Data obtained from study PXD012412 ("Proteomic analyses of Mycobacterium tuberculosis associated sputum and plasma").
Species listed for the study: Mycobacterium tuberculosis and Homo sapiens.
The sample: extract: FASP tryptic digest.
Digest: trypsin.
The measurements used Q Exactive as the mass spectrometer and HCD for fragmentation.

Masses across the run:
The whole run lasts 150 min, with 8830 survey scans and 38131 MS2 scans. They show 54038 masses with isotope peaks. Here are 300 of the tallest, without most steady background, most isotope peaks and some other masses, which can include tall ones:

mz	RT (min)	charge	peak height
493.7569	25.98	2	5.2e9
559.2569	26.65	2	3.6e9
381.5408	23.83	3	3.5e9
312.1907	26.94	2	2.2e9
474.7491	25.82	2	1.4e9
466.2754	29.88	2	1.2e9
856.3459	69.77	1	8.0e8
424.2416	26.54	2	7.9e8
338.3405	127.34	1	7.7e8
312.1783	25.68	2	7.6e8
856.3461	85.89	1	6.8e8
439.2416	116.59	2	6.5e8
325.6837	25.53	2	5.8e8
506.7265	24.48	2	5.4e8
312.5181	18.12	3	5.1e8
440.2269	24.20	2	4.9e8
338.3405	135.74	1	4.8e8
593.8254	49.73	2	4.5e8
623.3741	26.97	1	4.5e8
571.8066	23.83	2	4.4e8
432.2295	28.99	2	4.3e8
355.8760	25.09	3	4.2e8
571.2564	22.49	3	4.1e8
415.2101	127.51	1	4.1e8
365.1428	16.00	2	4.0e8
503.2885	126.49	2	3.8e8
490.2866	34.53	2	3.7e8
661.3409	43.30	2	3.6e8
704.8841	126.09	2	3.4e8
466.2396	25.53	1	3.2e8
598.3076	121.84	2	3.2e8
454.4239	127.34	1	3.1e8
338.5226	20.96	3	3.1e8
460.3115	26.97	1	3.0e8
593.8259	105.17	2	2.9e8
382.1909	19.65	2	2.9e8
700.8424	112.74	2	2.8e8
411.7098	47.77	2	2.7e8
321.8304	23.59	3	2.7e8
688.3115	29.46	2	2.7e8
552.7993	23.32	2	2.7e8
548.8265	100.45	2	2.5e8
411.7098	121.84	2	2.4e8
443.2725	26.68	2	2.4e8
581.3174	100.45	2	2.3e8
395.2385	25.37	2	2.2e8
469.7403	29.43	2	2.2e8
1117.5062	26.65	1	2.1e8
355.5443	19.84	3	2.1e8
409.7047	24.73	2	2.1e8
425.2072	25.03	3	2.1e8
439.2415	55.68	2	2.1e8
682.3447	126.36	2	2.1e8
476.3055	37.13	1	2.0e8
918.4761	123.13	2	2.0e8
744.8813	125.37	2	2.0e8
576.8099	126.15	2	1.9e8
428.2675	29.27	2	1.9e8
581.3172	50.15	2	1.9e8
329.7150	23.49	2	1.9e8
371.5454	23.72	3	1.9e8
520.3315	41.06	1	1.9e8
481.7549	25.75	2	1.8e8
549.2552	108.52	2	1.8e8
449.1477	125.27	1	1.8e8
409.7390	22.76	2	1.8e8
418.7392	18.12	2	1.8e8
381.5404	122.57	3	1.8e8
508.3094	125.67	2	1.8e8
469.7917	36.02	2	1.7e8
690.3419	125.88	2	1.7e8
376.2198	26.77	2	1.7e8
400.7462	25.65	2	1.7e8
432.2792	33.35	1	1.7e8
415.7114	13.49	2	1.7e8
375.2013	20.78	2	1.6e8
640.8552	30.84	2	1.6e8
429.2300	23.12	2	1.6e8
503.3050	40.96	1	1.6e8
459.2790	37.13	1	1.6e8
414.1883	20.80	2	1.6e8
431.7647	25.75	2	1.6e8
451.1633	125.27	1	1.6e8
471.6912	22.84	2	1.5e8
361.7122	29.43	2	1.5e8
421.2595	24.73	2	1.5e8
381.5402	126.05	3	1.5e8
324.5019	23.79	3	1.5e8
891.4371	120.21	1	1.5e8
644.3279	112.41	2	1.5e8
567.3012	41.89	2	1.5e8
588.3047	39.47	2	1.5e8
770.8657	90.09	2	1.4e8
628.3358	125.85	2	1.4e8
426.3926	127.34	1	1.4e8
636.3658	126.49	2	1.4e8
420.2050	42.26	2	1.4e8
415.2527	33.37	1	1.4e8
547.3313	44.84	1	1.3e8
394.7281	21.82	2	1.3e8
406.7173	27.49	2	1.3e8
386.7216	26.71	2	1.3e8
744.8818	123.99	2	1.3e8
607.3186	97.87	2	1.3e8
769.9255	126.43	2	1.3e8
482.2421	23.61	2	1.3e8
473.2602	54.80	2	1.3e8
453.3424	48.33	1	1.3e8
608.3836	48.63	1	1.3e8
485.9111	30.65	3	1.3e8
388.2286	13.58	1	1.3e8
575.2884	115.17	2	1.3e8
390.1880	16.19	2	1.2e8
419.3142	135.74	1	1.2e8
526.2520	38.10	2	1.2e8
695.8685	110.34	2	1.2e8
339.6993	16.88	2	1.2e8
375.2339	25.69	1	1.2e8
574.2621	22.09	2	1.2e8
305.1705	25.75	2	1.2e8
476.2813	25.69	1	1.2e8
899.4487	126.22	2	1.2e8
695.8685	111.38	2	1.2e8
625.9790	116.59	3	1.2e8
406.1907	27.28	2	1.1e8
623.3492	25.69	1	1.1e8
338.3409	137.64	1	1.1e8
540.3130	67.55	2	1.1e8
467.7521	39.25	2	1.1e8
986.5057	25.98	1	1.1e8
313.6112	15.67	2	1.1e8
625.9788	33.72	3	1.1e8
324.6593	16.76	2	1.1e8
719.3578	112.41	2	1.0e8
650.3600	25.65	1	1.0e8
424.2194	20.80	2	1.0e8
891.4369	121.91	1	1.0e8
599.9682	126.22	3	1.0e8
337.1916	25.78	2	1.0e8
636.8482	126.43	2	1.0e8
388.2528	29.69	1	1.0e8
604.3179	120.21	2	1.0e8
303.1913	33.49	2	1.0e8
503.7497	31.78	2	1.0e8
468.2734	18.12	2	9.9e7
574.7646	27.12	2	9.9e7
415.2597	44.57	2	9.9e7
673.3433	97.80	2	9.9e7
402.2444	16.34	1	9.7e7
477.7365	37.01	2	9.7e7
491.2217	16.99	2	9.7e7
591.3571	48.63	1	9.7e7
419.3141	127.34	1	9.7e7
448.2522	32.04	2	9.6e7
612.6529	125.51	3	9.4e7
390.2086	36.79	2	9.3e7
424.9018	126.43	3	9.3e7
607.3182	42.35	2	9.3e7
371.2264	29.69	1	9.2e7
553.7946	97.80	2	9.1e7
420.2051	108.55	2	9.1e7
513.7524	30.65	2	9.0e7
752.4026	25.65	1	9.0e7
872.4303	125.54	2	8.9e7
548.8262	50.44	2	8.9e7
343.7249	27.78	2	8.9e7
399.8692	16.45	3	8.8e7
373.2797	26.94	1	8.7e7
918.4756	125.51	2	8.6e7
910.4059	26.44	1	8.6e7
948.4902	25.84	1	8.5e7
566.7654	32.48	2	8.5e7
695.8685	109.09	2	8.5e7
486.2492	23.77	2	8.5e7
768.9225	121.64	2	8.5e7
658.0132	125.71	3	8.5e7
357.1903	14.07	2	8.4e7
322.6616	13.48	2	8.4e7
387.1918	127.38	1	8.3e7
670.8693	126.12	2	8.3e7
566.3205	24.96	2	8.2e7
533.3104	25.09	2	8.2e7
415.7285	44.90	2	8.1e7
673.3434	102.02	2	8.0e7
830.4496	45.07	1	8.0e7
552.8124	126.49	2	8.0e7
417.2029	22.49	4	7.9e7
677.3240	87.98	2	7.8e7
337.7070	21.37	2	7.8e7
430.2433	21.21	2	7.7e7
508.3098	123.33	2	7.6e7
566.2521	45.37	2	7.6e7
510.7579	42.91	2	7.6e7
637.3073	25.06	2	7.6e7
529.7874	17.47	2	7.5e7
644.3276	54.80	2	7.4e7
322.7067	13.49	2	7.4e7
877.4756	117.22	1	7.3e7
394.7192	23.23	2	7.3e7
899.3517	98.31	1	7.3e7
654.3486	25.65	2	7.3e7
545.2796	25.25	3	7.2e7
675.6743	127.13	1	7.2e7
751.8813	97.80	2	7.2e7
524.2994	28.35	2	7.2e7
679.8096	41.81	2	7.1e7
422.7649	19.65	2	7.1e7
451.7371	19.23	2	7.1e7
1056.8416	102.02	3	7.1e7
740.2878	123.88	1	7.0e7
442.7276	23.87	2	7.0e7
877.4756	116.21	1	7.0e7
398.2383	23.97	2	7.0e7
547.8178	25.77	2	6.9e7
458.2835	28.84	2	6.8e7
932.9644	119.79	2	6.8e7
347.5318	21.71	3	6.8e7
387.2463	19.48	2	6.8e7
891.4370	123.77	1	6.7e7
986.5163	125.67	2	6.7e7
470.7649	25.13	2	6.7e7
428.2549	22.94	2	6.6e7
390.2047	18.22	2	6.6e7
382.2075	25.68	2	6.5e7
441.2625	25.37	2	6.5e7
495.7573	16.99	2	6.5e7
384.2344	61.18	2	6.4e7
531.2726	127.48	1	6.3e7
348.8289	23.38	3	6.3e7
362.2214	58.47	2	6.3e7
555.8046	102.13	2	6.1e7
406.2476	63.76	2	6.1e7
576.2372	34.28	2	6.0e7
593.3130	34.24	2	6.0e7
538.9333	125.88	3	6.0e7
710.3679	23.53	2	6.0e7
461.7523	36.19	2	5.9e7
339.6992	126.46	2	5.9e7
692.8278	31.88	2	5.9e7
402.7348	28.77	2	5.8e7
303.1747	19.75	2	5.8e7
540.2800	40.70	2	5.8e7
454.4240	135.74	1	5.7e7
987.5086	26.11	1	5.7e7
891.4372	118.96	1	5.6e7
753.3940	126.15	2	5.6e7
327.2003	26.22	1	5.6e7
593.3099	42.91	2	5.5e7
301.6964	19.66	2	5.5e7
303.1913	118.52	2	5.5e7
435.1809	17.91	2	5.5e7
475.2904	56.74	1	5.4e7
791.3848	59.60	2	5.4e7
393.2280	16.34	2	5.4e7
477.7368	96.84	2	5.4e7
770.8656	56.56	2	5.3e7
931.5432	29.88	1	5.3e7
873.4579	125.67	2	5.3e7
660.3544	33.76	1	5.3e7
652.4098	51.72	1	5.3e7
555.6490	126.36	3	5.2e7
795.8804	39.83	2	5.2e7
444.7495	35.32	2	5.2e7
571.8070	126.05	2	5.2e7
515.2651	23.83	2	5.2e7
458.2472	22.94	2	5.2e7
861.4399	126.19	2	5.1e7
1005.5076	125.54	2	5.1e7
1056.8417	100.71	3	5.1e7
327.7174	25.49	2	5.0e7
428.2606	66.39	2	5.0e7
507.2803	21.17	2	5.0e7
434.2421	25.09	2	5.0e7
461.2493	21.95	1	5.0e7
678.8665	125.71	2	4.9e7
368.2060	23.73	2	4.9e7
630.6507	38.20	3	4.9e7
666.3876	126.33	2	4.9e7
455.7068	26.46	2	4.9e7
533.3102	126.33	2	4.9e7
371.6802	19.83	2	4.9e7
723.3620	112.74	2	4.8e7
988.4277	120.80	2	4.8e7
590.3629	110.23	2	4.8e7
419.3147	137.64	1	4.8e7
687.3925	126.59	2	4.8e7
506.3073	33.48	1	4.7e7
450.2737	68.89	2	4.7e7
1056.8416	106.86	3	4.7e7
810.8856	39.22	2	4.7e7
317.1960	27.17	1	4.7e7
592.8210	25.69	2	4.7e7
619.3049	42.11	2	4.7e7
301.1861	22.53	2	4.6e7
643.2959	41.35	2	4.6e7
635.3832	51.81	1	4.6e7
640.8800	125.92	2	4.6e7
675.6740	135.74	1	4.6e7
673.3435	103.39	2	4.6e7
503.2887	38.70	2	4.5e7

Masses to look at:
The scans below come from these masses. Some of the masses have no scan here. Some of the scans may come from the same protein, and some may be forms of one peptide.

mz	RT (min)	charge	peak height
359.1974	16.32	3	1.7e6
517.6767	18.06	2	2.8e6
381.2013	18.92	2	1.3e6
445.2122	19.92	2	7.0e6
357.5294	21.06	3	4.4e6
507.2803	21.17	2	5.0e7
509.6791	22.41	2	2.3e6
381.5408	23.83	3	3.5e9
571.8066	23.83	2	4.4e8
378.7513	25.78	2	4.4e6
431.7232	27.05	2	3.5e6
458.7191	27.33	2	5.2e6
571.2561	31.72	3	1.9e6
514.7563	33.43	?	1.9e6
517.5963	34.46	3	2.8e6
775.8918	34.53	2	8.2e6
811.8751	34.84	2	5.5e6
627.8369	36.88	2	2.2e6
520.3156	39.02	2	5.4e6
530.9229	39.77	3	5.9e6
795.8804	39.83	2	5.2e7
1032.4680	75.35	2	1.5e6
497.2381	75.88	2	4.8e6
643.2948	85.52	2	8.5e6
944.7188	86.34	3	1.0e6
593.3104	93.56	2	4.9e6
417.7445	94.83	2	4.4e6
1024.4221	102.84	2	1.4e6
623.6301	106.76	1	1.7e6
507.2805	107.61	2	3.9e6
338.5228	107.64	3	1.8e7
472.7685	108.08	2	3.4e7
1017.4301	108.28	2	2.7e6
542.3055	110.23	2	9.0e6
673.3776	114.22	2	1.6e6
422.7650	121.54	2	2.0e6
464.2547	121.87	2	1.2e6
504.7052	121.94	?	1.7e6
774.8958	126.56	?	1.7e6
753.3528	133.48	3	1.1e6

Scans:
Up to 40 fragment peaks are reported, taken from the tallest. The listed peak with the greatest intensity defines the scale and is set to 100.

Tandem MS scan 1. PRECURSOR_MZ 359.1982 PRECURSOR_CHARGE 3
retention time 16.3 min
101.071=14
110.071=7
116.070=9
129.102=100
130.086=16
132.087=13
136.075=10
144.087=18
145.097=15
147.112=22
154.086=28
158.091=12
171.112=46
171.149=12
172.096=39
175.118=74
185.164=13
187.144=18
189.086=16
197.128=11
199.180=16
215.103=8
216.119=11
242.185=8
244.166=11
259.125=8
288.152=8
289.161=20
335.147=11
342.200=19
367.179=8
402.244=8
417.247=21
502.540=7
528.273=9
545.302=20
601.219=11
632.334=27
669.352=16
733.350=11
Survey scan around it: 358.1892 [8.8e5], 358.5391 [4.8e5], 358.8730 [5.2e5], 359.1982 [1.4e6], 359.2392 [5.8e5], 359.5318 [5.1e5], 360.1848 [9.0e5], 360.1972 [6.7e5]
Candidate: TLKPGTM(ox)SPK (weak, 50%); else MRRTLENR (very weak, 20%); else TLKP(ox)GTMSPK (very weak, 5%)
Source protein: Tyrosine-protein kinase Fgr (FGR, P09769), if the peptide is right
Peak identities, assuming the first:
147.11 y1
244.17 y2
733.35 y7
367.18 y7²⁺
129.10 y1-H2O
130.09 y1-NH3
669.35 y7-CH4SO
197.13 b2-H2O
187.14 a2

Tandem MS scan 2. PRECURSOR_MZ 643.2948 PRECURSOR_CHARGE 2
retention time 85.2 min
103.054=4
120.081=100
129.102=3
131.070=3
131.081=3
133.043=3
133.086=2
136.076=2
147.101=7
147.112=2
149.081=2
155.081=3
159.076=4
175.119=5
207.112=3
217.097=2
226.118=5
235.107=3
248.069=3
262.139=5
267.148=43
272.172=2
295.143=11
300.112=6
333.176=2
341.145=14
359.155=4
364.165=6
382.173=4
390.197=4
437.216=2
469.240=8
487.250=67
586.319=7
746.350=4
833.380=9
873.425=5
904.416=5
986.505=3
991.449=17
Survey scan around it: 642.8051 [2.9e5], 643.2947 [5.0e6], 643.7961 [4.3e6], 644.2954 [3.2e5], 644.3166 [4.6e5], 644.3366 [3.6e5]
Candidate: FFSASC(cam)VPGADK (very strong, 99%)
Source protein: Lactotransferrin (LTF, P02788)
Peak identities:
147.11 y1
262.14 y2
333.18 y3
390.20 y4
487.25 y5
586.32 y6
746.35 y7
833.38 y8
904.42 y9
991.45 y10
295.14 b2
382.17 b3
129.10 y1-H2O
469.24 y5-H2O
364.17 b3-H2O
267.15 a2
131.08 internal SA-CO
155.08 internal PG
159.08 internal SA
207.11 internal FS-CO
217.10 internal FS-H2O
226.12 internal PGA
235.11 internal FS
248.07 internal SC(cam)
341.15 internal PGAD
120.08 imm F
133.04 imm C(cam)

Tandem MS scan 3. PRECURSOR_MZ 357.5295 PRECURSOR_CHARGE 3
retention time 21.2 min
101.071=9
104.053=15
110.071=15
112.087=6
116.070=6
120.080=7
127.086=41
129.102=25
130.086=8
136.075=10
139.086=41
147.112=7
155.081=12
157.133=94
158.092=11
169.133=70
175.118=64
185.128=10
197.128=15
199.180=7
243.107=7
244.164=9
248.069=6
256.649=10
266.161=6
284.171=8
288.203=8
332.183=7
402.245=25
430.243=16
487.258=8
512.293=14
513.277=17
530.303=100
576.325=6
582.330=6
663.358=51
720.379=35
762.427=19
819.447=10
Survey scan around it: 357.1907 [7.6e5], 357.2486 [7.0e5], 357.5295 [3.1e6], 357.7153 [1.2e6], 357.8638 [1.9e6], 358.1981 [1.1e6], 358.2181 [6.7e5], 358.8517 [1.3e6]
Candidate: (cam)-GPPVSC(cam)IKR (moderate, 70%)
Source protein: Lactotransferrin (LTF, P02788), if the peptide is right
Peak identities:
175.12 y1
576.33 y4
663.36 y5
332.18 y5²⁺
762.43 y6
430.24 y7²⁺
158.09 y1-NH3
112.09 imm R-NH3

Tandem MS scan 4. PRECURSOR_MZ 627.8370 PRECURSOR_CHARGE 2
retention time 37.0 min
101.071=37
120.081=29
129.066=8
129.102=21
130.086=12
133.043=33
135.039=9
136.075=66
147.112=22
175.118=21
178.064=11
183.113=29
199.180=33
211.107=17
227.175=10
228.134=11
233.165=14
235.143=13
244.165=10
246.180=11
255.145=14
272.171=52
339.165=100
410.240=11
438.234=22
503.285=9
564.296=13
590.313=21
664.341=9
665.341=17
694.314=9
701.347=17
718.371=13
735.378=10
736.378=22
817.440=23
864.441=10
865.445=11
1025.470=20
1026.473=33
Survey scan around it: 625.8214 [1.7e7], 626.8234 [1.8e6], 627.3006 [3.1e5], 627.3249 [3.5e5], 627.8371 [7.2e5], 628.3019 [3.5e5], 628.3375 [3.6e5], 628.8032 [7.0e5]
Candidate: QVQ(-nh3)VEGLSGNIK (very weak, 35%)
Source protein: Glutamate receptor 2 (GRIA2, P42262), if the peptide is right
Peak identities:
147.11 y1
817.44 y8
228.13 b2
339.17 b3
438.23 b4
129.10 y1-H2O
130.09 y1-NH3
211.11 b2-NH3
101.07 a1
410.24 a4

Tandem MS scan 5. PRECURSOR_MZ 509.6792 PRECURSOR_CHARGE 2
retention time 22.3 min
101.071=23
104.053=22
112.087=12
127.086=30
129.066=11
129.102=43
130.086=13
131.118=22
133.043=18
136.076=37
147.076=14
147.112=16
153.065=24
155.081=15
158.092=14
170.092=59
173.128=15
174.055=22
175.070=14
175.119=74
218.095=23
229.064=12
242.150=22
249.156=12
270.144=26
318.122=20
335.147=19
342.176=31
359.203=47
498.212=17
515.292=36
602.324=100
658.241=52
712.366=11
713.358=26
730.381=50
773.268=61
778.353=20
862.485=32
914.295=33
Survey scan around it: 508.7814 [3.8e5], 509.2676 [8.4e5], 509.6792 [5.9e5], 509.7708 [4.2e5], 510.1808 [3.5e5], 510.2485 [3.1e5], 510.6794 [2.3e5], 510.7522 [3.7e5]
Candidate: NMDC(cam)YC(cam)R (very strong, 99%)
Source protein: Neutrophil defensin 3 (DEFA3, P59666)
Peak identities:
175.12 y1
335.15 y2
498.21 y3
658.24 y4
773.27 y5
158.09 y1-NH3
318.12 y2-NH3
229.06 b2-NH3
218.10 a2
104.05 imm M
112.09 imm R-NH3
133.04 imm C(cam)
136.08 imm Y

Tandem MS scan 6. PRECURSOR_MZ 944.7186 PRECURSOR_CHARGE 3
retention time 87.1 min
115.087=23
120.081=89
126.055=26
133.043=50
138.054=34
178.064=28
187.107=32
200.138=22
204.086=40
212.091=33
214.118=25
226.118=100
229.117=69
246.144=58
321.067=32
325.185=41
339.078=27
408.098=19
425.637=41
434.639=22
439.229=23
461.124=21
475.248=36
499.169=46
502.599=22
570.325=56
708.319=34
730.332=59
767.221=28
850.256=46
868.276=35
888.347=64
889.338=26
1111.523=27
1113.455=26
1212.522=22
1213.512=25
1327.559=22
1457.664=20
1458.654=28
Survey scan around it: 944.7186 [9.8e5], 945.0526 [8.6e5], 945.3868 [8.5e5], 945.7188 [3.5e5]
Candidate: C(cam)C(cam)SAGC(cam)ATFC(cam)SLPNDKEGSC(cam)PQVNI (strong, 90%)
Source protein: WAP four-disulfide core domain protein 2 (WFDC2, Q14508)
Peak identities:
246.14 y2
570.33 y5
1457.66 y13
321.07 b2
408.10 b3
767.22 b7
868.28 b8
229.12 y2-NH3
1327.56 y24-H2O²⁺
461.12 b4-H2O
850.26 b8-H2O
133.04 a1
325.19 internal LPN
439.23 internal PQVN
120.08 imm F

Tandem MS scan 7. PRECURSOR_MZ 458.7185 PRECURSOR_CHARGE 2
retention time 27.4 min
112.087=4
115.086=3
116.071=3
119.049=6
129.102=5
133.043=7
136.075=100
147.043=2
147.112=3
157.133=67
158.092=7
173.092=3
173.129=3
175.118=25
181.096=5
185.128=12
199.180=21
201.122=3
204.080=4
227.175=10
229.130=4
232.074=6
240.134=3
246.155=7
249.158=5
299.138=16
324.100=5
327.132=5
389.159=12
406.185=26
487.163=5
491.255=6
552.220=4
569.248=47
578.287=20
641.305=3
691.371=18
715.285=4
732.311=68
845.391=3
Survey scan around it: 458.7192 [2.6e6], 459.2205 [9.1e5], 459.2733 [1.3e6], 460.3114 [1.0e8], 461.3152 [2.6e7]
Candidate: AIYYC(cam)AR (strong, 85%); else ALYYC(cam)AR (very weak, 15%)
Peak identities, assuming the first:
175.12 y1
246.16 y2
406.19 y3
569.25 y4
732.31 y5
845.39 y6
185.13 b2
158.09 y1-NH3
229.13 y2-NH3
389.16 y3-NH3
552.22 y4-NH3
715.29 y5-NH3
157.13 a2
204.08 internal C(cam)A-CO
232.07 internal C(cam)A
299.14 internal YY-CO
324.10 internal YC(cam)
327.13 internal YY
487.16 internal YYC(cam)
112.09 imm R-NH3
133.04 imm C(cam)
136.08 imm Y

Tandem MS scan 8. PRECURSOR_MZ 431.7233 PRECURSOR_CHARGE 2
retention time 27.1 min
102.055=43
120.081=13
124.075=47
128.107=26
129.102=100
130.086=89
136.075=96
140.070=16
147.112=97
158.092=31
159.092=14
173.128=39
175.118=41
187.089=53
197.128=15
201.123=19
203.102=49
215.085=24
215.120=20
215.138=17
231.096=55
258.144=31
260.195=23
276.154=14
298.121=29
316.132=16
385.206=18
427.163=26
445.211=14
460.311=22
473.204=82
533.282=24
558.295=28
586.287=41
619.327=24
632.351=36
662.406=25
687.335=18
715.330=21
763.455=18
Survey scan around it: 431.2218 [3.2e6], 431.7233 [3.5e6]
Candidate: TEVAWTR (strong, 90%)
Source protein: Myeloid-associated differentiation marker (MYADM, Q96S97)
Peak identities:
175.12 y1
533.28 y4
632.35 y5
231.10 b2
158.09 y1-NH3
445.21 y3-NH3
258.14 y4-H2O²⁺
203.10 a2
102.06 imm E
159.09 imm W

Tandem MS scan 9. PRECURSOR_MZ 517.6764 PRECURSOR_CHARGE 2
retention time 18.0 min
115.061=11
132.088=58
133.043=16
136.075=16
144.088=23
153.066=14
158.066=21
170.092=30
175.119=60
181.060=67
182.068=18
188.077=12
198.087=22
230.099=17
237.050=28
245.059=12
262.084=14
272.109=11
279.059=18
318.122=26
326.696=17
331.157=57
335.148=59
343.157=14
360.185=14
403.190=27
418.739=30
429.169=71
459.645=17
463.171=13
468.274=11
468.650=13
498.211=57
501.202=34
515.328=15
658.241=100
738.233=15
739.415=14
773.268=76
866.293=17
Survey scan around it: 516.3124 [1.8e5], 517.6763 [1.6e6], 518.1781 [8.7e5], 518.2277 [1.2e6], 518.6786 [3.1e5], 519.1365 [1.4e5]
Against scan 5, this peptide measures about 15.99 Da heavier. Shared peaks include scan 5's y1, y2, y3, y4 and y5.
Candidate: NM(ox)DC(cam)YC(cam)R (very strong, 99%)
Source protein: Neutrophil defensin 3 (DEFA3, P59666)
Peak identities:
175.12 y1
335.15 y2
498.21 y3
658.24 y4
773.27 y5
262.08 b2
318.12 y2-NH3
198.09 b2-CH4SO
245.06 b2-NH3
133.04 imm C(cam)
136.08 imm Y

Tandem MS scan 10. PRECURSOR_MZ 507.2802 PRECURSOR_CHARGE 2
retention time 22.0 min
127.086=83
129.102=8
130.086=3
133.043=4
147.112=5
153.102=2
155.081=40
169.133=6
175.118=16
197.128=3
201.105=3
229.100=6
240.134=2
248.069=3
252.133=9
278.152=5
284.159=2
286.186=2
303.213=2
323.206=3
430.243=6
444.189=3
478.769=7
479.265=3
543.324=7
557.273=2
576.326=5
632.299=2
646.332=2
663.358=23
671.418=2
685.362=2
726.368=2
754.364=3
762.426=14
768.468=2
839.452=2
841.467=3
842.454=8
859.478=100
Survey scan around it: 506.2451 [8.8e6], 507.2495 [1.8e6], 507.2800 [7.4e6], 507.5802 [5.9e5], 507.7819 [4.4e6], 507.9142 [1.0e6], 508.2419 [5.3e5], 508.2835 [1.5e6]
Candidate: GPPVSC(cam)IKR (very strong, 99%)
Source protein: Lactotransferrin (LTF, P02788)
Peak identities:
175.12 y1
303.21 y2
576.33 y4
663.36 y5
762.43 y6
859.48 y7
430.24 y7²⁺
478.77 y8²⁺
155.08 b2
252.13 b3
286.19 y2-NH3
646.33 y5-NH3
841.47 y7-H2O
842.45 y7-NH3
127.09 a2
169.13 internal PV-CO
197.13 internal PV
248.07 internal SC(cam)
284.16 internal PVS
444.19 internal PVSC(cam)
557.27 internal PVSC(cam)I
133.04 imm C(cam)

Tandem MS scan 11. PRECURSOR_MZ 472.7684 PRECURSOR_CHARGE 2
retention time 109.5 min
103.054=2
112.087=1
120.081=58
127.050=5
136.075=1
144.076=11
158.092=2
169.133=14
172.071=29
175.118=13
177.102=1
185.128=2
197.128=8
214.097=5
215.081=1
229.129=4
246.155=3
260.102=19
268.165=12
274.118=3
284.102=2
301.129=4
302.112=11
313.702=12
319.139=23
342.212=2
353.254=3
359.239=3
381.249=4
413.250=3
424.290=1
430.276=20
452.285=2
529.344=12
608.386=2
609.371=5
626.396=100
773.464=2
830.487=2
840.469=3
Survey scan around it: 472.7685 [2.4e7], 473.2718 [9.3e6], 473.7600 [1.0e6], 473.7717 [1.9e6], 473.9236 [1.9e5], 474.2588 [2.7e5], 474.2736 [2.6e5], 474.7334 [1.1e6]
Candidate: NGFPVALAR (very strong, 99%)
Source protein: Myeloperoxidase (MPO, P05164)
Peak identities:
175.12 y1
246.16 y2
359.24 y3
430.28 y4
529.34 y5
626.40 y6
313.70 y6²⁺
773.46 y7
830.49 y8
172.07 b2
319.14 b3
158.09 y1-NH3
229.13 y2-NH3
342.21 y3-NH3
413.25 y4-NH3
609.37 y6-NH3
301.13 b3-H2O
302.11 b3-NH3
144.08 a2
169.13 internal PV-CO
185.13 internal AL
197.13 internal PV
268.17 internal PVA
381.25 internal PVAL
452.29 internal PVALA
112.09 imm R-NH3
120.08 imm F

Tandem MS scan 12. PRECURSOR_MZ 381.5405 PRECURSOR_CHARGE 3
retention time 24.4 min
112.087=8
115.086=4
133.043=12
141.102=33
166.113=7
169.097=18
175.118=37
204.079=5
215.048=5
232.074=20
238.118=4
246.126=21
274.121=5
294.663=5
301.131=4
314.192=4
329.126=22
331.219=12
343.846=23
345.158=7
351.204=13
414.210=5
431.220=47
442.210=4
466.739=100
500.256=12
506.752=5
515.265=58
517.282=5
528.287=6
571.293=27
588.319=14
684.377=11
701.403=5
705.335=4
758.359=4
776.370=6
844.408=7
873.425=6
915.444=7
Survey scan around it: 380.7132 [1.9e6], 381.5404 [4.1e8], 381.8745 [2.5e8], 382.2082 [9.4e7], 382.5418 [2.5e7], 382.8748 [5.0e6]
Candidate: IPAC(cam)IAGERR (very strong, 99%)
Source protein: Neutrophil defensin 3 (DEFA3, P59666) (or a close relative)
Peak identities:
175.12 y1
331.22 y2
166.11 y2²⁺
517.28 y4
588.32 y5
294.66 y5²⁺
701.40 y6
351.20 y6²⁺
431.22 y7²⁺
466.74 y8²⁺
515.27 y9²⁺
343.85 y9³⁺
442.21 b4
314.19 y2-NH3
500.26 y4-NH3
571.29 y5-NH3
684.38 y6-NH3
844.41 y7-NH3
915.44 y8-NH3
506.75 y9-NH3²⁺
141.10 internal PA-CO
169.10 internal PA
204.08 internal AC(cam)-CO
232.07 internal AC(cam)
246.13 internal C(cam)I-CO
274.12 internal C(cam)I
329.13 internal PAC(cam)
345.16 internal AC(cam)I
414.21 internal AGER
112.09 imm R-NH3
133.04 imm C(cam)

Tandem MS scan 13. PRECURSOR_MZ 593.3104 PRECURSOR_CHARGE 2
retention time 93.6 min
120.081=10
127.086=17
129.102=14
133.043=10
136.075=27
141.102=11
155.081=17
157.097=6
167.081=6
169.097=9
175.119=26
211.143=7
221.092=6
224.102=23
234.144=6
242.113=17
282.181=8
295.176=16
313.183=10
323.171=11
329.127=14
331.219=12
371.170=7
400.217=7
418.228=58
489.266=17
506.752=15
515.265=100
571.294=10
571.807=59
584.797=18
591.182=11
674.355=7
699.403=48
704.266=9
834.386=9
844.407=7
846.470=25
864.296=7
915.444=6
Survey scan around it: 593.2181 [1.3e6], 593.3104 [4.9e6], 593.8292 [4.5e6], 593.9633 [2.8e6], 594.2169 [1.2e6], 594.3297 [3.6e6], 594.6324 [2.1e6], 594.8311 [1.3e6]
Candidate: (carb)-IPAC(cam)IAGERR (weak, 40%)
Source protein: Neutrophil defensin 3 (DEFA3, P59666) (or a close relative), if the peptide is right
Peak identities:
175.12 y1
331.22 y2
515.27 y9²⁺
157.10 b1
571.29 y5-NH3
844.41 y7-NH3
915.44 y8-NH3
506.75 y9-NH3²⁺
129.10 a1
584.80 precursor-NH3²⁺
329.13 internal PAC(cam)
133.04 imm C(cam)

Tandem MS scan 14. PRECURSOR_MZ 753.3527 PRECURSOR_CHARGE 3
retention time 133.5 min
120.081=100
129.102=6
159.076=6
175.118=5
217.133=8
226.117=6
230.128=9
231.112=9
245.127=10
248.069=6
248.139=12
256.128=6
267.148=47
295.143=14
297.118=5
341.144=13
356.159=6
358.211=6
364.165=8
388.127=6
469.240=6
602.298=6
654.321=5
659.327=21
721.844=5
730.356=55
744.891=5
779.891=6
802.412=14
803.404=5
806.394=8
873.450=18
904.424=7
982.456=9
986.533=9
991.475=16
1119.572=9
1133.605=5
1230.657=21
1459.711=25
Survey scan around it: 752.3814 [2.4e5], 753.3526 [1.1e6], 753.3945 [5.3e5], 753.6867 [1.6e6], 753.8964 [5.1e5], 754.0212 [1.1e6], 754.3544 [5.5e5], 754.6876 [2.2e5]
Relative to scan 2, the neutral mass is about 972.46 Da heavier. Recurring here: that scan's b2. Moved by the same mass: that scan's y1 to 1119.57 (y9 here), y5 to 1459.71 (y13 here).
Candidate: FFSASC(cam)VPGADKGQFPNLC(cam)R (strong, 90%)
Source protein: Lactotransferrin (LTF, P02788)
Peak identities:
175.12 y1
659.33 y5
806.39 y6
991.48 y8
1119.57 y9
1459.71 y13
730.36 y13²⁺
779.89 y14²⁺
982.46 y18²⁺
295.14 b2
721.84 y13-NH3²⁺
364.17 b3-H2O
267.15 a2
159.08 internal SA
217.13 internal FP-CO
226.12 internal PGA
245.13 internal FP
248.07 internal SC(cam)
341.14 internal PGAD
469.24 internal PGADK
120.08 imm F
Another precursor seems to contribute: QFPFLASIQNQGR (2+, m/z 753.39): y5 602.30, y7 802.41, y8 873.45, y9 986.53, y10 1133.61, y11 1230.66

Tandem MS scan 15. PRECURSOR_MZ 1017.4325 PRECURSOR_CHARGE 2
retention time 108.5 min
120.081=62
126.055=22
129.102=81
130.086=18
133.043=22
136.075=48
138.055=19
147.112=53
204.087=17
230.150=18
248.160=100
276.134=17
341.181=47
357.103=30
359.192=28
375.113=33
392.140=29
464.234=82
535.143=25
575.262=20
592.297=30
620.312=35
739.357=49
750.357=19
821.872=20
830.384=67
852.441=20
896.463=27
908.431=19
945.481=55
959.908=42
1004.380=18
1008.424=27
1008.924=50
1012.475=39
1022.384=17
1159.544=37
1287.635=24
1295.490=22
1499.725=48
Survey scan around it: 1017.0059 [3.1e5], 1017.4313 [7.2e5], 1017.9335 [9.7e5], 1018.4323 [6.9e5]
Candidate: N(deam)GSDC(cam)PDKFC(cam)LFQSETK (very strong, 99%)
Source protein: Lactotransferrin (LTF, P02788)
Peak identities:
147.11 y1
248.16 y2
464.23 y4
592.30 y5
739.36 y6
852.44 y7
1012.48 y8
1159.54 y9
1287.64 y10
1499.73 y12
750.36 y12²⁺
830.38 y13²⁺
959.91 y16²⁺
375.11 b4
535.14 b5
1022.38 b9
1295.49 b11
129.10 y1-H2O
130.09 y1-NH3
230.15 y2-H2O
359.19 y3-H2O
575.26 y5-NH3
821.87 y13-NH3²⁺
357.10 b4-H2O
1004.38 b9-H2O
1008.42 precursor-H2O²⁺
1008.92 precursor-NH3²⁺
276.13 internal FQ
341.18 internal PDK
120.08 imm F
133.04 imm C(cam)

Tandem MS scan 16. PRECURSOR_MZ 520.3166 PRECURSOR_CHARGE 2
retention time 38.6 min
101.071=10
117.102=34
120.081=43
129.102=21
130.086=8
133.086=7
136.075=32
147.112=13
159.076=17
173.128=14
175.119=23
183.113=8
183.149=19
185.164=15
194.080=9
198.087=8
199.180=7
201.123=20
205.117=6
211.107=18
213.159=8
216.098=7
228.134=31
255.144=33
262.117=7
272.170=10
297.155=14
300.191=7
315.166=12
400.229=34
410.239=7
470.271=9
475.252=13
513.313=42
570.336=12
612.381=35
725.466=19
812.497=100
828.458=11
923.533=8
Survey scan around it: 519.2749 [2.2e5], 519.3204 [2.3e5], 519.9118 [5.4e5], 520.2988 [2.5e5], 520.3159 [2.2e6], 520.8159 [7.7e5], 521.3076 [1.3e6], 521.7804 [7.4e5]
Candidate: VQSLVLGAPR (very strong, 99%)
Source protein: Integrin alpha-M (ITGAM, P11215) (or a close relative)
Peak identities:
175.12 y1
272.17 y2
400.23 y4
513.31 y5
612.38 y6
725.47 y7
812.50 y8
228.13 b2
315.17 b3
255.14 y2-NH3
923.53 y9-NH3
211.11 b2-NH3
297.16 b3-H2O
410.24 b4-H2O
173.13 internal SL-CO
183.11 internal SL-H2O
185.16 internal LV-CO
198.09 internal QS-H2O
201.12 internal SL
213.16 internal LV
216.10 internal QS
300.19 internal SLV
101.07 imm Q

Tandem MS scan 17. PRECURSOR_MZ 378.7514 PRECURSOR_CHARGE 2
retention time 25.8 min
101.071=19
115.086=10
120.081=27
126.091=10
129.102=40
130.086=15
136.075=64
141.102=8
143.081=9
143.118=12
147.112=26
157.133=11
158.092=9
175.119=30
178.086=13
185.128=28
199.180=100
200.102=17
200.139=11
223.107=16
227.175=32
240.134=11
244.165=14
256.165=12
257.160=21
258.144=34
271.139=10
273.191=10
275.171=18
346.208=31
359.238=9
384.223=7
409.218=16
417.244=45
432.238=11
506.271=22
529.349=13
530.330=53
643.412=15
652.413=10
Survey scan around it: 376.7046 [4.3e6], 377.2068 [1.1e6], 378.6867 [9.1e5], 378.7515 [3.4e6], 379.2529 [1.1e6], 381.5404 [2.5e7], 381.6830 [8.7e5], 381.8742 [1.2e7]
Candidate: LLIAAQK (strong, 90%)
Peak identities:
147.11 y1
275.17 y2
346.21 y3
417.24 y4
530.33 y5
643.41 y6
227.18 b2
129.10 y1-H2O
130.09 y1-NH3
257.16 y2-H2O
258.14 y2-NH3
199.18 a2
115.09 internal AA-CO
143.08 internal AA
157.13 internal IA-CO
185.13 internal IA
200.10 internal AQ
256.17 internal IAA
271.14 internal AAQ
384.22 internal IAAQ
101.07 imm Q

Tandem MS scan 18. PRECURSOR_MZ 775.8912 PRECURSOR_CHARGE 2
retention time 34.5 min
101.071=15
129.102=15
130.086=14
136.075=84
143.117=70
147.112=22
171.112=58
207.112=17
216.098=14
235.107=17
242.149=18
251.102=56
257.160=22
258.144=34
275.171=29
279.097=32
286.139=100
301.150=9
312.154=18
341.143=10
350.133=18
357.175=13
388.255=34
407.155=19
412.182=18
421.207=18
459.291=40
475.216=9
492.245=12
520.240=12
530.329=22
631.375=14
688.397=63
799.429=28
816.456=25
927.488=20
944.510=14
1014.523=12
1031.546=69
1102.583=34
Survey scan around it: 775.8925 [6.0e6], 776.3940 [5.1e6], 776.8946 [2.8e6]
Candidate: GLDYASQQGTAALQK (very strong, 99%)
Source protein: Bactericidal permeability-increasing protein (BPI, P17213)
Peak identities:
147.11 y1
275.17 y2
388.26 y3
459.29 y4
530.33 y5
631.38 y6
688.40 y7
816.46 y8
944.51 y9
1031.55 y10
1102.58 y11
171.11 b2
286.14 b3
520.24 b5
129.10 y1-H2O
130.09 y1-NH3
257.16 y2-H2O
799.43 y8-NH3
927.49 y9-NH3
1014.52 y10-NH3
143.12 a2
258.14 a3
492.25 a5
207.11 internal YA-CO
216.10 internal SQ
235.11 internal YA
242.15 internal LQ
251.10 internal DY-CO
279.10 internal DY
301.15 internal GTAA
350.13 internal DYA
101.07 imm Q
136.08 imm Y

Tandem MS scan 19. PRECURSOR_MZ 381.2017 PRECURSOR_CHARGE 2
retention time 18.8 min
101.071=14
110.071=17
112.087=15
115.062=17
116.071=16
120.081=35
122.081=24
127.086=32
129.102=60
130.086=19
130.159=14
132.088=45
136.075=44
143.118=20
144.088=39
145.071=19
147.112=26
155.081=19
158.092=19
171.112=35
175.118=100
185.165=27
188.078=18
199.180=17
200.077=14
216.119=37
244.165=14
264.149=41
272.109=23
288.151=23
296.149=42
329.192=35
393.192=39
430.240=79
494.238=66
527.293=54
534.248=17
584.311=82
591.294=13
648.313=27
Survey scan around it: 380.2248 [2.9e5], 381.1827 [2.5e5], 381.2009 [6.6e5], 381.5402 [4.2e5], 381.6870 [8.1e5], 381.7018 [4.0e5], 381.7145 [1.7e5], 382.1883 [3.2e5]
Candidate: LGPTAM(ox)R (very strong, 99%)
Source protein: Myeloperoxidase (MPO, P05164)
Peak identities:
175.12 y1
393.19 y3
494.24 y4
591.29 y5
296.15 y5²⁺
648.31 y6
171.11 b2
158.09 y1-NH3
329.19 y3-CH4SO
430.24 y4-CH4SO
527.29 y5-CH4SO
264.15 y5-CH4SO²⁺
584.31 y6-CH4SO
143.12 a2
112.09 imm R-NH3

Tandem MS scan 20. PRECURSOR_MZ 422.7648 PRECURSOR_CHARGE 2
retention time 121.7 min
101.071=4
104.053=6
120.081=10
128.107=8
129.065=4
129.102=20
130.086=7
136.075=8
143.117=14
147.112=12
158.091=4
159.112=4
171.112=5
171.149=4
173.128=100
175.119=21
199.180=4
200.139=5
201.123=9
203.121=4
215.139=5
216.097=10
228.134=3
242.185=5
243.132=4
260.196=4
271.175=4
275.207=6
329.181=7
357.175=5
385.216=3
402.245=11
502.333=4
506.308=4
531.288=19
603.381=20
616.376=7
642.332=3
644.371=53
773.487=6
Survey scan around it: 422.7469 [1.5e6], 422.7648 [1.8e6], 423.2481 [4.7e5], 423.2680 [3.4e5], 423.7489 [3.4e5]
Candidate: AGITNLKK (strong, 90%)
Source protein: Lactotransferrin (LTF, P02788)
Peak identities:
147.11 y1
275.21 y2
502.33 y4
603.38 y5
773.49 y7
129.07 b2
129.10 y1-H2O
130.09 y1-NH3
101.07 a2

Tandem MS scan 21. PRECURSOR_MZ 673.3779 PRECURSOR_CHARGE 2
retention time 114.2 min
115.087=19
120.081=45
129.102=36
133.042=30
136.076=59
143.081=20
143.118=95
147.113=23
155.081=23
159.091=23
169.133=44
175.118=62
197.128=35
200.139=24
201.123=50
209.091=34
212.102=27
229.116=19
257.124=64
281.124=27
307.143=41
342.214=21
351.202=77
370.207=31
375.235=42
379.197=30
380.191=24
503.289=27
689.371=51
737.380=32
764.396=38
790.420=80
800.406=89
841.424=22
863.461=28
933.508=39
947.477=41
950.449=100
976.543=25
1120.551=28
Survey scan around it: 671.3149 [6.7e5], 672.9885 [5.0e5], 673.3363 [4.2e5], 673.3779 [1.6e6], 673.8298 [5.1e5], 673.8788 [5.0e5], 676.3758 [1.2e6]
Candidate: AANILVSASLVC(cam)K (very strong, 99%)
Source protein: Tyrosine-protein kinase HCK (HCK, P08631)
Peak identities:
147.11 y1
307.14 y2
764.40 y7
863.46 y8
976.54 y9
143.08 b2
257.12 b3
370.21 b4
129.10 y1-H2O
115.09 a2
342.21 a4
133.04 imm C(cam)
Another precursor seems to contribute: EPGLC(cam)TWQSLR (2+, m/z 673.83): y1 175.12, y3 375.24, y4 503.29, y5 689.37, y6 790.42, y7 950.45, y9 1120.55

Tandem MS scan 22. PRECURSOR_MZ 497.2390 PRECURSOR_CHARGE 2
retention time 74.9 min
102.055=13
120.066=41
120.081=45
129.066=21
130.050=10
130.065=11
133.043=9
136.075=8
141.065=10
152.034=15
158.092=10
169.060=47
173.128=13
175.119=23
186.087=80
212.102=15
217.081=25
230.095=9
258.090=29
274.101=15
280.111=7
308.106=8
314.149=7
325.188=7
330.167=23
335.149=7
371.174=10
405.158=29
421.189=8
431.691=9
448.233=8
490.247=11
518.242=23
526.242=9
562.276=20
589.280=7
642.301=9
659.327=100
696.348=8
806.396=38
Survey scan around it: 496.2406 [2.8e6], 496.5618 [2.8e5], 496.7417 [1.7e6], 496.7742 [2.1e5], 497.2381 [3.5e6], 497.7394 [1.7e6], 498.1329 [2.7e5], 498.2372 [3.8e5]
Candidate: IPC(cam)FLAGDT (moderate, 70%)
Source protein: Myeloperoxidase (MPO, P05164) (or a close relative), if the peptide is right
Peak identities:
120.07 y1
371.17 b3
518.24 b4
102.06 y1-H2O
217.08 y2-H2O
274.10 y3-H2O
490.25 a4
405.16 internal PC(cam)F
421.19 internal C(cam)FL
589.28 internal PC(cam)FLA
120.08 imm F
133.04 imm C(cam)

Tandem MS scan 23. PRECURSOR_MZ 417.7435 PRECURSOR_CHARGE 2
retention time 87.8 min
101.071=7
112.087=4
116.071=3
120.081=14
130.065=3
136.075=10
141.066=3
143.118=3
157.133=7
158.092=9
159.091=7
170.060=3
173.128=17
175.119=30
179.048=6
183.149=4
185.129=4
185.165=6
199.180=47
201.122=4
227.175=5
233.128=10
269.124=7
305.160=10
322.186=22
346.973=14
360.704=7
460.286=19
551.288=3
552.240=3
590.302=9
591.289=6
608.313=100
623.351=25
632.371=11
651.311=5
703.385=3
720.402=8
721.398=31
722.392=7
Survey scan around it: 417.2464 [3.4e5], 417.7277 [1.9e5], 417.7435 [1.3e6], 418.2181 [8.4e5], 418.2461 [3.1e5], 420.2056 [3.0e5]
Candidate: IIGTQFR (very strong, 99%)
Source protein: Myeloperoxidase (MPO, P05164)
Peak identities:
175.12 y1
322.19 y2
551.29 y4
608.31 y5
721.40 y6
227.18 b2
158.09 y1-NH3
305.16 y2-NH3
590.30 y5-H2O
591.29 y5-NH3
703.39 y6-H2O
199.18 a2
101.07 imm Q
112.09 imm R-NH3
120.08 imm F

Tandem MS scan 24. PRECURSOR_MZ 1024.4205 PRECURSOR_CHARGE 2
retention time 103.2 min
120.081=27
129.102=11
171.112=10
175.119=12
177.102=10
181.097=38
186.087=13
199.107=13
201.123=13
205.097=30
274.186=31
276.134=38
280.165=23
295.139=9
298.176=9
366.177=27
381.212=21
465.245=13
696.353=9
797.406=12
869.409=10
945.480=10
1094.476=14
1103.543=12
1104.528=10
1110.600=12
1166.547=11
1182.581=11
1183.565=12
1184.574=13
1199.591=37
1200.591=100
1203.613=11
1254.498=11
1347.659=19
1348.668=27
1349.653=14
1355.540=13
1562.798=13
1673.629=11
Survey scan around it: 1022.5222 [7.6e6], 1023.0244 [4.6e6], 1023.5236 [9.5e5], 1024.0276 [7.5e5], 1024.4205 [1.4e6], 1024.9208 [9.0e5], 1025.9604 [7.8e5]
Candidate: GFAVTGC(cam)TC(cam)GSAC(cam)GSWDVR (strong, 90%)
Source protein: Resistin (RETN, Q9HD89)
Peak identities:
175.12 y1
274.19 y2
1094.48 y10
1254.50 y11
1355.54 y12
205.10 b2
276.13 b3
177.10 a2
120.08 imm F

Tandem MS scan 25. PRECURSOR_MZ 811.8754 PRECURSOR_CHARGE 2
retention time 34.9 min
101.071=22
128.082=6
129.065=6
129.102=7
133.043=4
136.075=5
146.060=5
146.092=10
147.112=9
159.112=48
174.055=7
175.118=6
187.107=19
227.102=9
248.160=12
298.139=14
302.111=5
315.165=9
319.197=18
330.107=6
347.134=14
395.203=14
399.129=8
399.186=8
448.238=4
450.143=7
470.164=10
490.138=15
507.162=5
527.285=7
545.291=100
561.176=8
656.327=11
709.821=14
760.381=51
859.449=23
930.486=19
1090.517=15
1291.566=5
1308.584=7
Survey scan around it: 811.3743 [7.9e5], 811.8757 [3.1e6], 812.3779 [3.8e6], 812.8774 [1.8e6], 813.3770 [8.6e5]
Candidate: SVQW(diox)C(cam)AVSQPEATK (strong, 90%)
Source protein: Lactotransferrin (LTF, P02788)
Peak identities:
147.11 y1
248.16 y2
319.20 y3
448.24 y4
545.29 y5
760.38 y7
859.45 y8
930.49 y9
1090.52 y10
1308.58 y11
187.11 b2
315.17 b3
129.10 y1-H2O
527.29 y5-H2O
656.33 y6-NH3
1291.57 y11-NH3
709.82 y12-H2O²⁺
298.14 b3-NH3
159.11 a2
227.10 internal PE
347.13 internal QW(diox)
399.19 internal PEAT
450.14 internal W(diox)C(cam)A
507.16 internal QW(diox)C(cam)
101.07 imm Q
133.04 imm C(cam)

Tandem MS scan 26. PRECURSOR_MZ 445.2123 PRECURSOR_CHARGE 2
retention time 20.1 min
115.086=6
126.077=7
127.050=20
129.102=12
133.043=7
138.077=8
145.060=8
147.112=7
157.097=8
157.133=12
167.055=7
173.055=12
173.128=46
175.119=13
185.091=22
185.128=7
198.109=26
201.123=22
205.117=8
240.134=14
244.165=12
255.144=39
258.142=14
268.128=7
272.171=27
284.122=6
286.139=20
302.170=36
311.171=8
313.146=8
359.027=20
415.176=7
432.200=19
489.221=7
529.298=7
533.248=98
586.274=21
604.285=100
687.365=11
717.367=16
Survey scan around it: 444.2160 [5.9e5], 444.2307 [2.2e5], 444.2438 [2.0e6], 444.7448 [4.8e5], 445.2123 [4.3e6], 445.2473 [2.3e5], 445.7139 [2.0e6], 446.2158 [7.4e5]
Candidate: GDLATC(cam)PR (very strong, 99%)
Source protein: Resistin (RETN, Q9HD89)
Peak identities:
175.12 y1
272.17 y2
432.20 y3
533.25 y4
604.29 y5
717.37 y6
173.06 b2
286.14 b3
255.14 y2-NH3
415.18 y3-NH3
586.27 y5-H2O
268.13 b3-H2O
145.06 a2
258.14 a3
157.13 internal LA-CO
185.13 internal LA
133.04 imm C(cam)

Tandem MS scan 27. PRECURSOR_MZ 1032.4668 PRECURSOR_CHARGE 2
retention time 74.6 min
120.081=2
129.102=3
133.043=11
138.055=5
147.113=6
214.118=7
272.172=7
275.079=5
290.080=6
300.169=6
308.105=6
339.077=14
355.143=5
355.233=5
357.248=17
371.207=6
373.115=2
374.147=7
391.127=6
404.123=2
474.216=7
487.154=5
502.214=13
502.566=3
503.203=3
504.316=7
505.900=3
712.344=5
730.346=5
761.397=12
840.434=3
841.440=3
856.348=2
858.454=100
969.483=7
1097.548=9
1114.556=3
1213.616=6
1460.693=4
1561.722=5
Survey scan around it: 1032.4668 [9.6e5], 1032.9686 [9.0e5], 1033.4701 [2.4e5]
Candidate: VNC(cam)ETSC(cam)VQQPPC(cam)FPLK (very strong, 99%)
Source protein: Myeloperoxidase (MPO, P05164)
Peak identities:
147.11 y1
357.25 y3
504.32 y4
761.40 y6
858.45 y7
1114.56 y9
1213.62 y10
1460.69 y12
1561.72 y13
214.12 b2
374.15 b3
129.10 y1-H2O
841.44 y7-NH3
969.48 y8-NH3
1097.55 y9-NH3
275.08 internal NC(cam)
290.08 internal C(cam)E
308.11 internal C(cam)F
355.14 internal PPC(cam)
373.12 internal C(cam)ET-H2O
391.13 internal C(cam)ET
404.12 internal NC(cam)E
712.34 internal PPC(cam)FPL
120.08 imm F
133.04 imm C(cam)

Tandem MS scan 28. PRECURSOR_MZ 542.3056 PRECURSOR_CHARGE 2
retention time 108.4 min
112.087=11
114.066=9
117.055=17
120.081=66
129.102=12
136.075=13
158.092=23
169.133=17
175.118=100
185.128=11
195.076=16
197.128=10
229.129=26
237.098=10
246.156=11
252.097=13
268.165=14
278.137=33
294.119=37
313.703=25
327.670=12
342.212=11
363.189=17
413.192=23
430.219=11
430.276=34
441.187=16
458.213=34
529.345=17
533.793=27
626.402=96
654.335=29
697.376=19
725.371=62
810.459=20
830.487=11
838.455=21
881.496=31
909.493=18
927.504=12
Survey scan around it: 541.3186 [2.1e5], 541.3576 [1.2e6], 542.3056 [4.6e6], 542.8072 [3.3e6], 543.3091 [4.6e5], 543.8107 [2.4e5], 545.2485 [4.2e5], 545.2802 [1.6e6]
Against scan 11, this peptide measures about 139.07 Da heavier. Recurring here: scan 11's y1, y2, y4, y5, y6, y6²⁺ and y8. Moved by the same mass: scan 11's b3 to 458.21 (b4 here).
Candidate: RN(-nh3)GFPVALAR (moderate, 75%)
Source protein: Myeloperoxidase (MPO, P05164), if the peptide is right
Peak identities:
175.12 y1
246.16 y2
430.28 y4
529.35 y5
626.40 y6
313.70 y6²⁺
830.49 y8
927.50 y9
458.21 b4
278.14 b5²⁺
654.34 b6
327.67 b6²⁺
725.37 b7
363.19 b7²⁺
838.46 b8
909.49 b9
158.09 y1-NH3
229.13 y2-NH3
342.21 y3-NH3
237.10 b2-NH3
294.12 b3-NH3
441.19 b4-NH3
430.22 a4
697.38 a7
810.46 a8
881.50 a9
533.79 precursor-NH3²⁺
169.13 internal PV-CO
185.13 internal AL
197.13 internal PV
268.17 internal PVA
112.09 imm R-NH3
120.08 imm F

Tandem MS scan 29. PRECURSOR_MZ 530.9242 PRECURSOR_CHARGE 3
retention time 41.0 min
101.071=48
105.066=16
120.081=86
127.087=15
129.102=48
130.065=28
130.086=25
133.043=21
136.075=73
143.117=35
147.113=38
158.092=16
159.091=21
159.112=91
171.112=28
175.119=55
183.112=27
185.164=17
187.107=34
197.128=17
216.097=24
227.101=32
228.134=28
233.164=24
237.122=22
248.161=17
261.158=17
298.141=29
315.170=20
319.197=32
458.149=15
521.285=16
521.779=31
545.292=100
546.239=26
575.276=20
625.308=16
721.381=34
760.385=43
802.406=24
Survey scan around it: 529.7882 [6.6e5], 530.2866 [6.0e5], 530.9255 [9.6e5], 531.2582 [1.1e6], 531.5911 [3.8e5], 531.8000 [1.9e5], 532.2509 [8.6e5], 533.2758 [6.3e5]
Compared with scan 25, the neutral mass is about 31.99 Da lighter. Recurring here: scan 25's b2, b3, y1, y2, y3, y5 and y7.
Candidate: SVQWC(cam)AVSQPEATK (very strong, 99%)
Source protein: Lactotransferrin (LTF, P02788)
Peak identities:
147.11 y1
248.16 y2
319.20 y3
545.29 y5
760.39 y7
187.11 b2
315.17 b3
129.10 y1-H2O
130.09 y1-NH3
298.14 b3-NH3
159.11 a2
101.07 imm Q
133.04 imm C(cam)
159.09 imm W

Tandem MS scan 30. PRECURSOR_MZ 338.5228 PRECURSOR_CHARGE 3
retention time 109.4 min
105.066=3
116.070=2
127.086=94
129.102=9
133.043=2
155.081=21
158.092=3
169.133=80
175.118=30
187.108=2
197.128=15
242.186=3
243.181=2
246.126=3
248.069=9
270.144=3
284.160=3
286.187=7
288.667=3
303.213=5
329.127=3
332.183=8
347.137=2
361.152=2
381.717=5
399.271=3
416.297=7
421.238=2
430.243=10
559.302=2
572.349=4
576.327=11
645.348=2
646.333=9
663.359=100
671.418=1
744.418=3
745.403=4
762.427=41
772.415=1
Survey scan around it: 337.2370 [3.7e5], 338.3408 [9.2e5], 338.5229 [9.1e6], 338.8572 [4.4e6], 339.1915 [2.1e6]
The same neutral mass as scan 10, in a different charge state, but 87 min later. The peaks in common include scan 10's b2, y1, y2, y4, y5, y6 and y7²⁺.
Candidate: GPPVSC(cam)IKR (very strong, 99%)
Source protein: Lactotransferrin (LTF, P02788)
Peak identities:
175.12 y1
303.21 y2
416.30 y3
576.33 y4
288.67 y4²⁺
663.36 y5
332.18 y5²⁺
762.43 y6
381.72 y6²⁺
430.24 y7²⁺
155.08 b2
158.09 y1-NH3
286.19 y2-NH3
399.27 y3-NH3
559.30 y4-NH3
645.35 y5-H2O
646.33 y5-NH3
744.42 y6-H2O
745.40 y6-NH3
421.24 y7-H2O²⁺
127.09 a2
169.13 internal PV-CO
187.11 internal VS
197.13 internal PV
242.19 internal IK
248.07 internal SC(cam)
284.16 internal PVS
329.13 internal VSC(cam)-H2O
347.14 internal VSC(cam)
361.15 internal SC(cam)I
133.04 imm C(cam)

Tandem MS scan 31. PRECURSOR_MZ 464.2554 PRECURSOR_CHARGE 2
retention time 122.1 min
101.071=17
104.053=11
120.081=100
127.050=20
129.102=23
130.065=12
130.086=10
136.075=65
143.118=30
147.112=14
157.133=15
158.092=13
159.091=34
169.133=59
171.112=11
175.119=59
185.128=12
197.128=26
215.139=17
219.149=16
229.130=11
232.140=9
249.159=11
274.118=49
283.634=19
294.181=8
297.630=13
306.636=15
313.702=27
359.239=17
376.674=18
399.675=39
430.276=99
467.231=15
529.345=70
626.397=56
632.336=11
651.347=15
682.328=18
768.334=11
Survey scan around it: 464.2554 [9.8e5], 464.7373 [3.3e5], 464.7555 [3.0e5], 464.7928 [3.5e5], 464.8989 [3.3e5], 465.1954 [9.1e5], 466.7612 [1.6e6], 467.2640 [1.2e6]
Against scan 11, this peptide measures about 17.03 Da lighter. The peaks in common include that scan's y1, y3, y4, y5, y6 and y6²⁺.
Candidate: N(-nh3)GFPVALAR (moderate, 70%)
Source protein: Myeloperoxidase (MPO, P05164), if the peptide is right
Peak identities:
175.12 y1
359.24 y3
430.28 y4
529.35 y5
626.40 y6
313.70 y6²⁺
158.09 y1-NH3
229.13 y2-NH3
127.05 a2
274.12 a3
143.12 internal VA-CO
157.13 internal AL-CO
169.13 internal PV-CO
171.11 internal VA
185.13 internal AL
197.13 internal PV
120.08 imm F

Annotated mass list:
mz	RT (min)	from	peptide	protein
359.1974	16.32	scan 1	TLKPGTM(ox)SPK (only a guess)	FGR, if the peptide is right
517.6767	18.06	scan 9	NM(ox)DC(cam)YC(cam)R	DEFA3
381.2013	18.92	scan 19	LGPTAM(ox)R	MPO
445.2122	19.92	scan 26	GDLATC(cam)PR	RETN
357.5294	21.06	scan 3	(cam)-GPPVSC(cam)IKR (uncertain)	LTF, if the peptide is right
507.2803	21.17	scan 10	GPPVSC(cam)IKR	LTF
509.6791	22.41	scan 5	NMDC(cam)YC(cam)R	DEFA3
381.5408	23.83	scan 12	IPAC(cam)IAGERR	DEFA3 (or a close relative)
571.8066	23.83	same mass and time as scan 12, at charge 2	IPAC(cam)IAGERR	DEFA3 (or a close relative)
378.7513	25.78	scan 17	LLIAAQK	-
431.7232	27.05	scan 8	TEVAWTR	MYADM
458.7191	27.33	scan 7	AIYYC(cam)AR	-
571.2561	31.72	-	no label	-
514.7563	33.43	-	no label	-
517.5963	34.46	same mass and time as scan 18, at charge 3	GLDYASQQGTAALQK	BPI
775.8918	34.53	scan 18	GLDYASQQGTAALQK	BPI
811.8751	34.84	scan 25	SVQW(diox)C(cam)AVSQPEATK	LTF
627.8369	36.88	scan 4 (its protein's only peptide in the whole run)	QVQ(-nh3)VEGLSGNIK (only a guess)	GRIA2, if the peptide is right (rests on one peptide)
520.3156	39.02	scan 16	VQSLVLGAPR	ITGAM (or a close relative)
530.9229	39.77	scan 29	SVQWC(cam)AVSQPEATK	LTF
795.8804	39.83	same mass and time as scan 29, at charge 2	SVQWC(cam)AVSQPEATK	LTF
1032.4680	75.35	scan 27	VNC(cam)ETSC(cam)VQQPPC(cam)FPLK	MPO
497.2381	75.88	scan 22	IPC(cam)FLAGDT (uncertain)	MPO (or a close relative), if the peptide is right
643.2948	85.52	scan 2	FFSASC(cam)VPGADK	LTF
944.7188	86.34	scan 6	C(cam)C(cam)SAGC(cam)ATFC(cam)SLPNDKEGSC(cam)PQVNI	WFDC2
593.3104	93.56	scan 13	(carb)-IPAC(cam)IAGERR (only a guess)	DEFA3 (or a close relative), if the peptide is right
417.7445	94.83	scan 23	IIGTQFR	MPO
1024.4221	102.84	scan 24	GFAVTGC(cam)TC(cam)GSAC(cam)GSWDVR	RETN
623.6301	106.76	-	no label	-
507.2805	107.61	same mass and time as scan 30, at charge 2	GPPVSC(cam)IKR	LTF
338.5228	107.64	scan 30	GPPVSC(cam)IKR	LTF
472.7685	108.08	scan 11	NGFPVALAR	MPO
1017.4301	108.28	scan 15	N(deam)GSDC(cam)PDKFC(cam)LFQSETK	LTF
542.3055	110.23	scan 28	RN(-nh3)GFPVALAR (uncertain)	MPO, if the peptide is right
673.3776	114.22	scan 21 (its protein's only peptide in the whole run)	AANILVSASLVC(cam)K	HCK (rests on one peptide)
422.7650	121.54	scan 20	AGITNLKK	LTF
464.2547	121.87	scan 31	N(-nh3)GFPVALAR (uncertain)	MPO, if the peptide is right
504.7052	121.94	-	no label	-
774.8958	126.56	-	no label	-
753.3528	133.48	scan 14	FFSASC(cam)VPGADKGQFPNLC(cam)R	LTF

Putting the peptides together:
- Scans 2, 10, 14, 15, 20, 25, 29 and 30: 6 peptides of Lactotransferrin (LTF, P02788). These scans cover residues 24-37, 50-58, 171-190, 642-658 and 688-695 of its 710 residues. Scan 3 may belong here too.
- Scans 5, 9 and 12: 2 peptides of Neutrophil defensin 3 (DEFA3, P59666). These scans cover residues 63-79 of its 94 residues. 1 of the peptides could also come from a close relative. Scan 13 may belong here too.
- Scans 11, 19, 23 and 27: 4 peptides of Myeloperoxidase (MPO, P05164). These scans cover residues 220-228, 279-295, 467-473 and 664-670 of its 745 residues. Scans 22, 28 and 31 may belong here too.
- Scans 24 and 26: 2 peptides of Resistin (RETN, Q9HD89). These scans cover residues 58-84 of its 108 residues.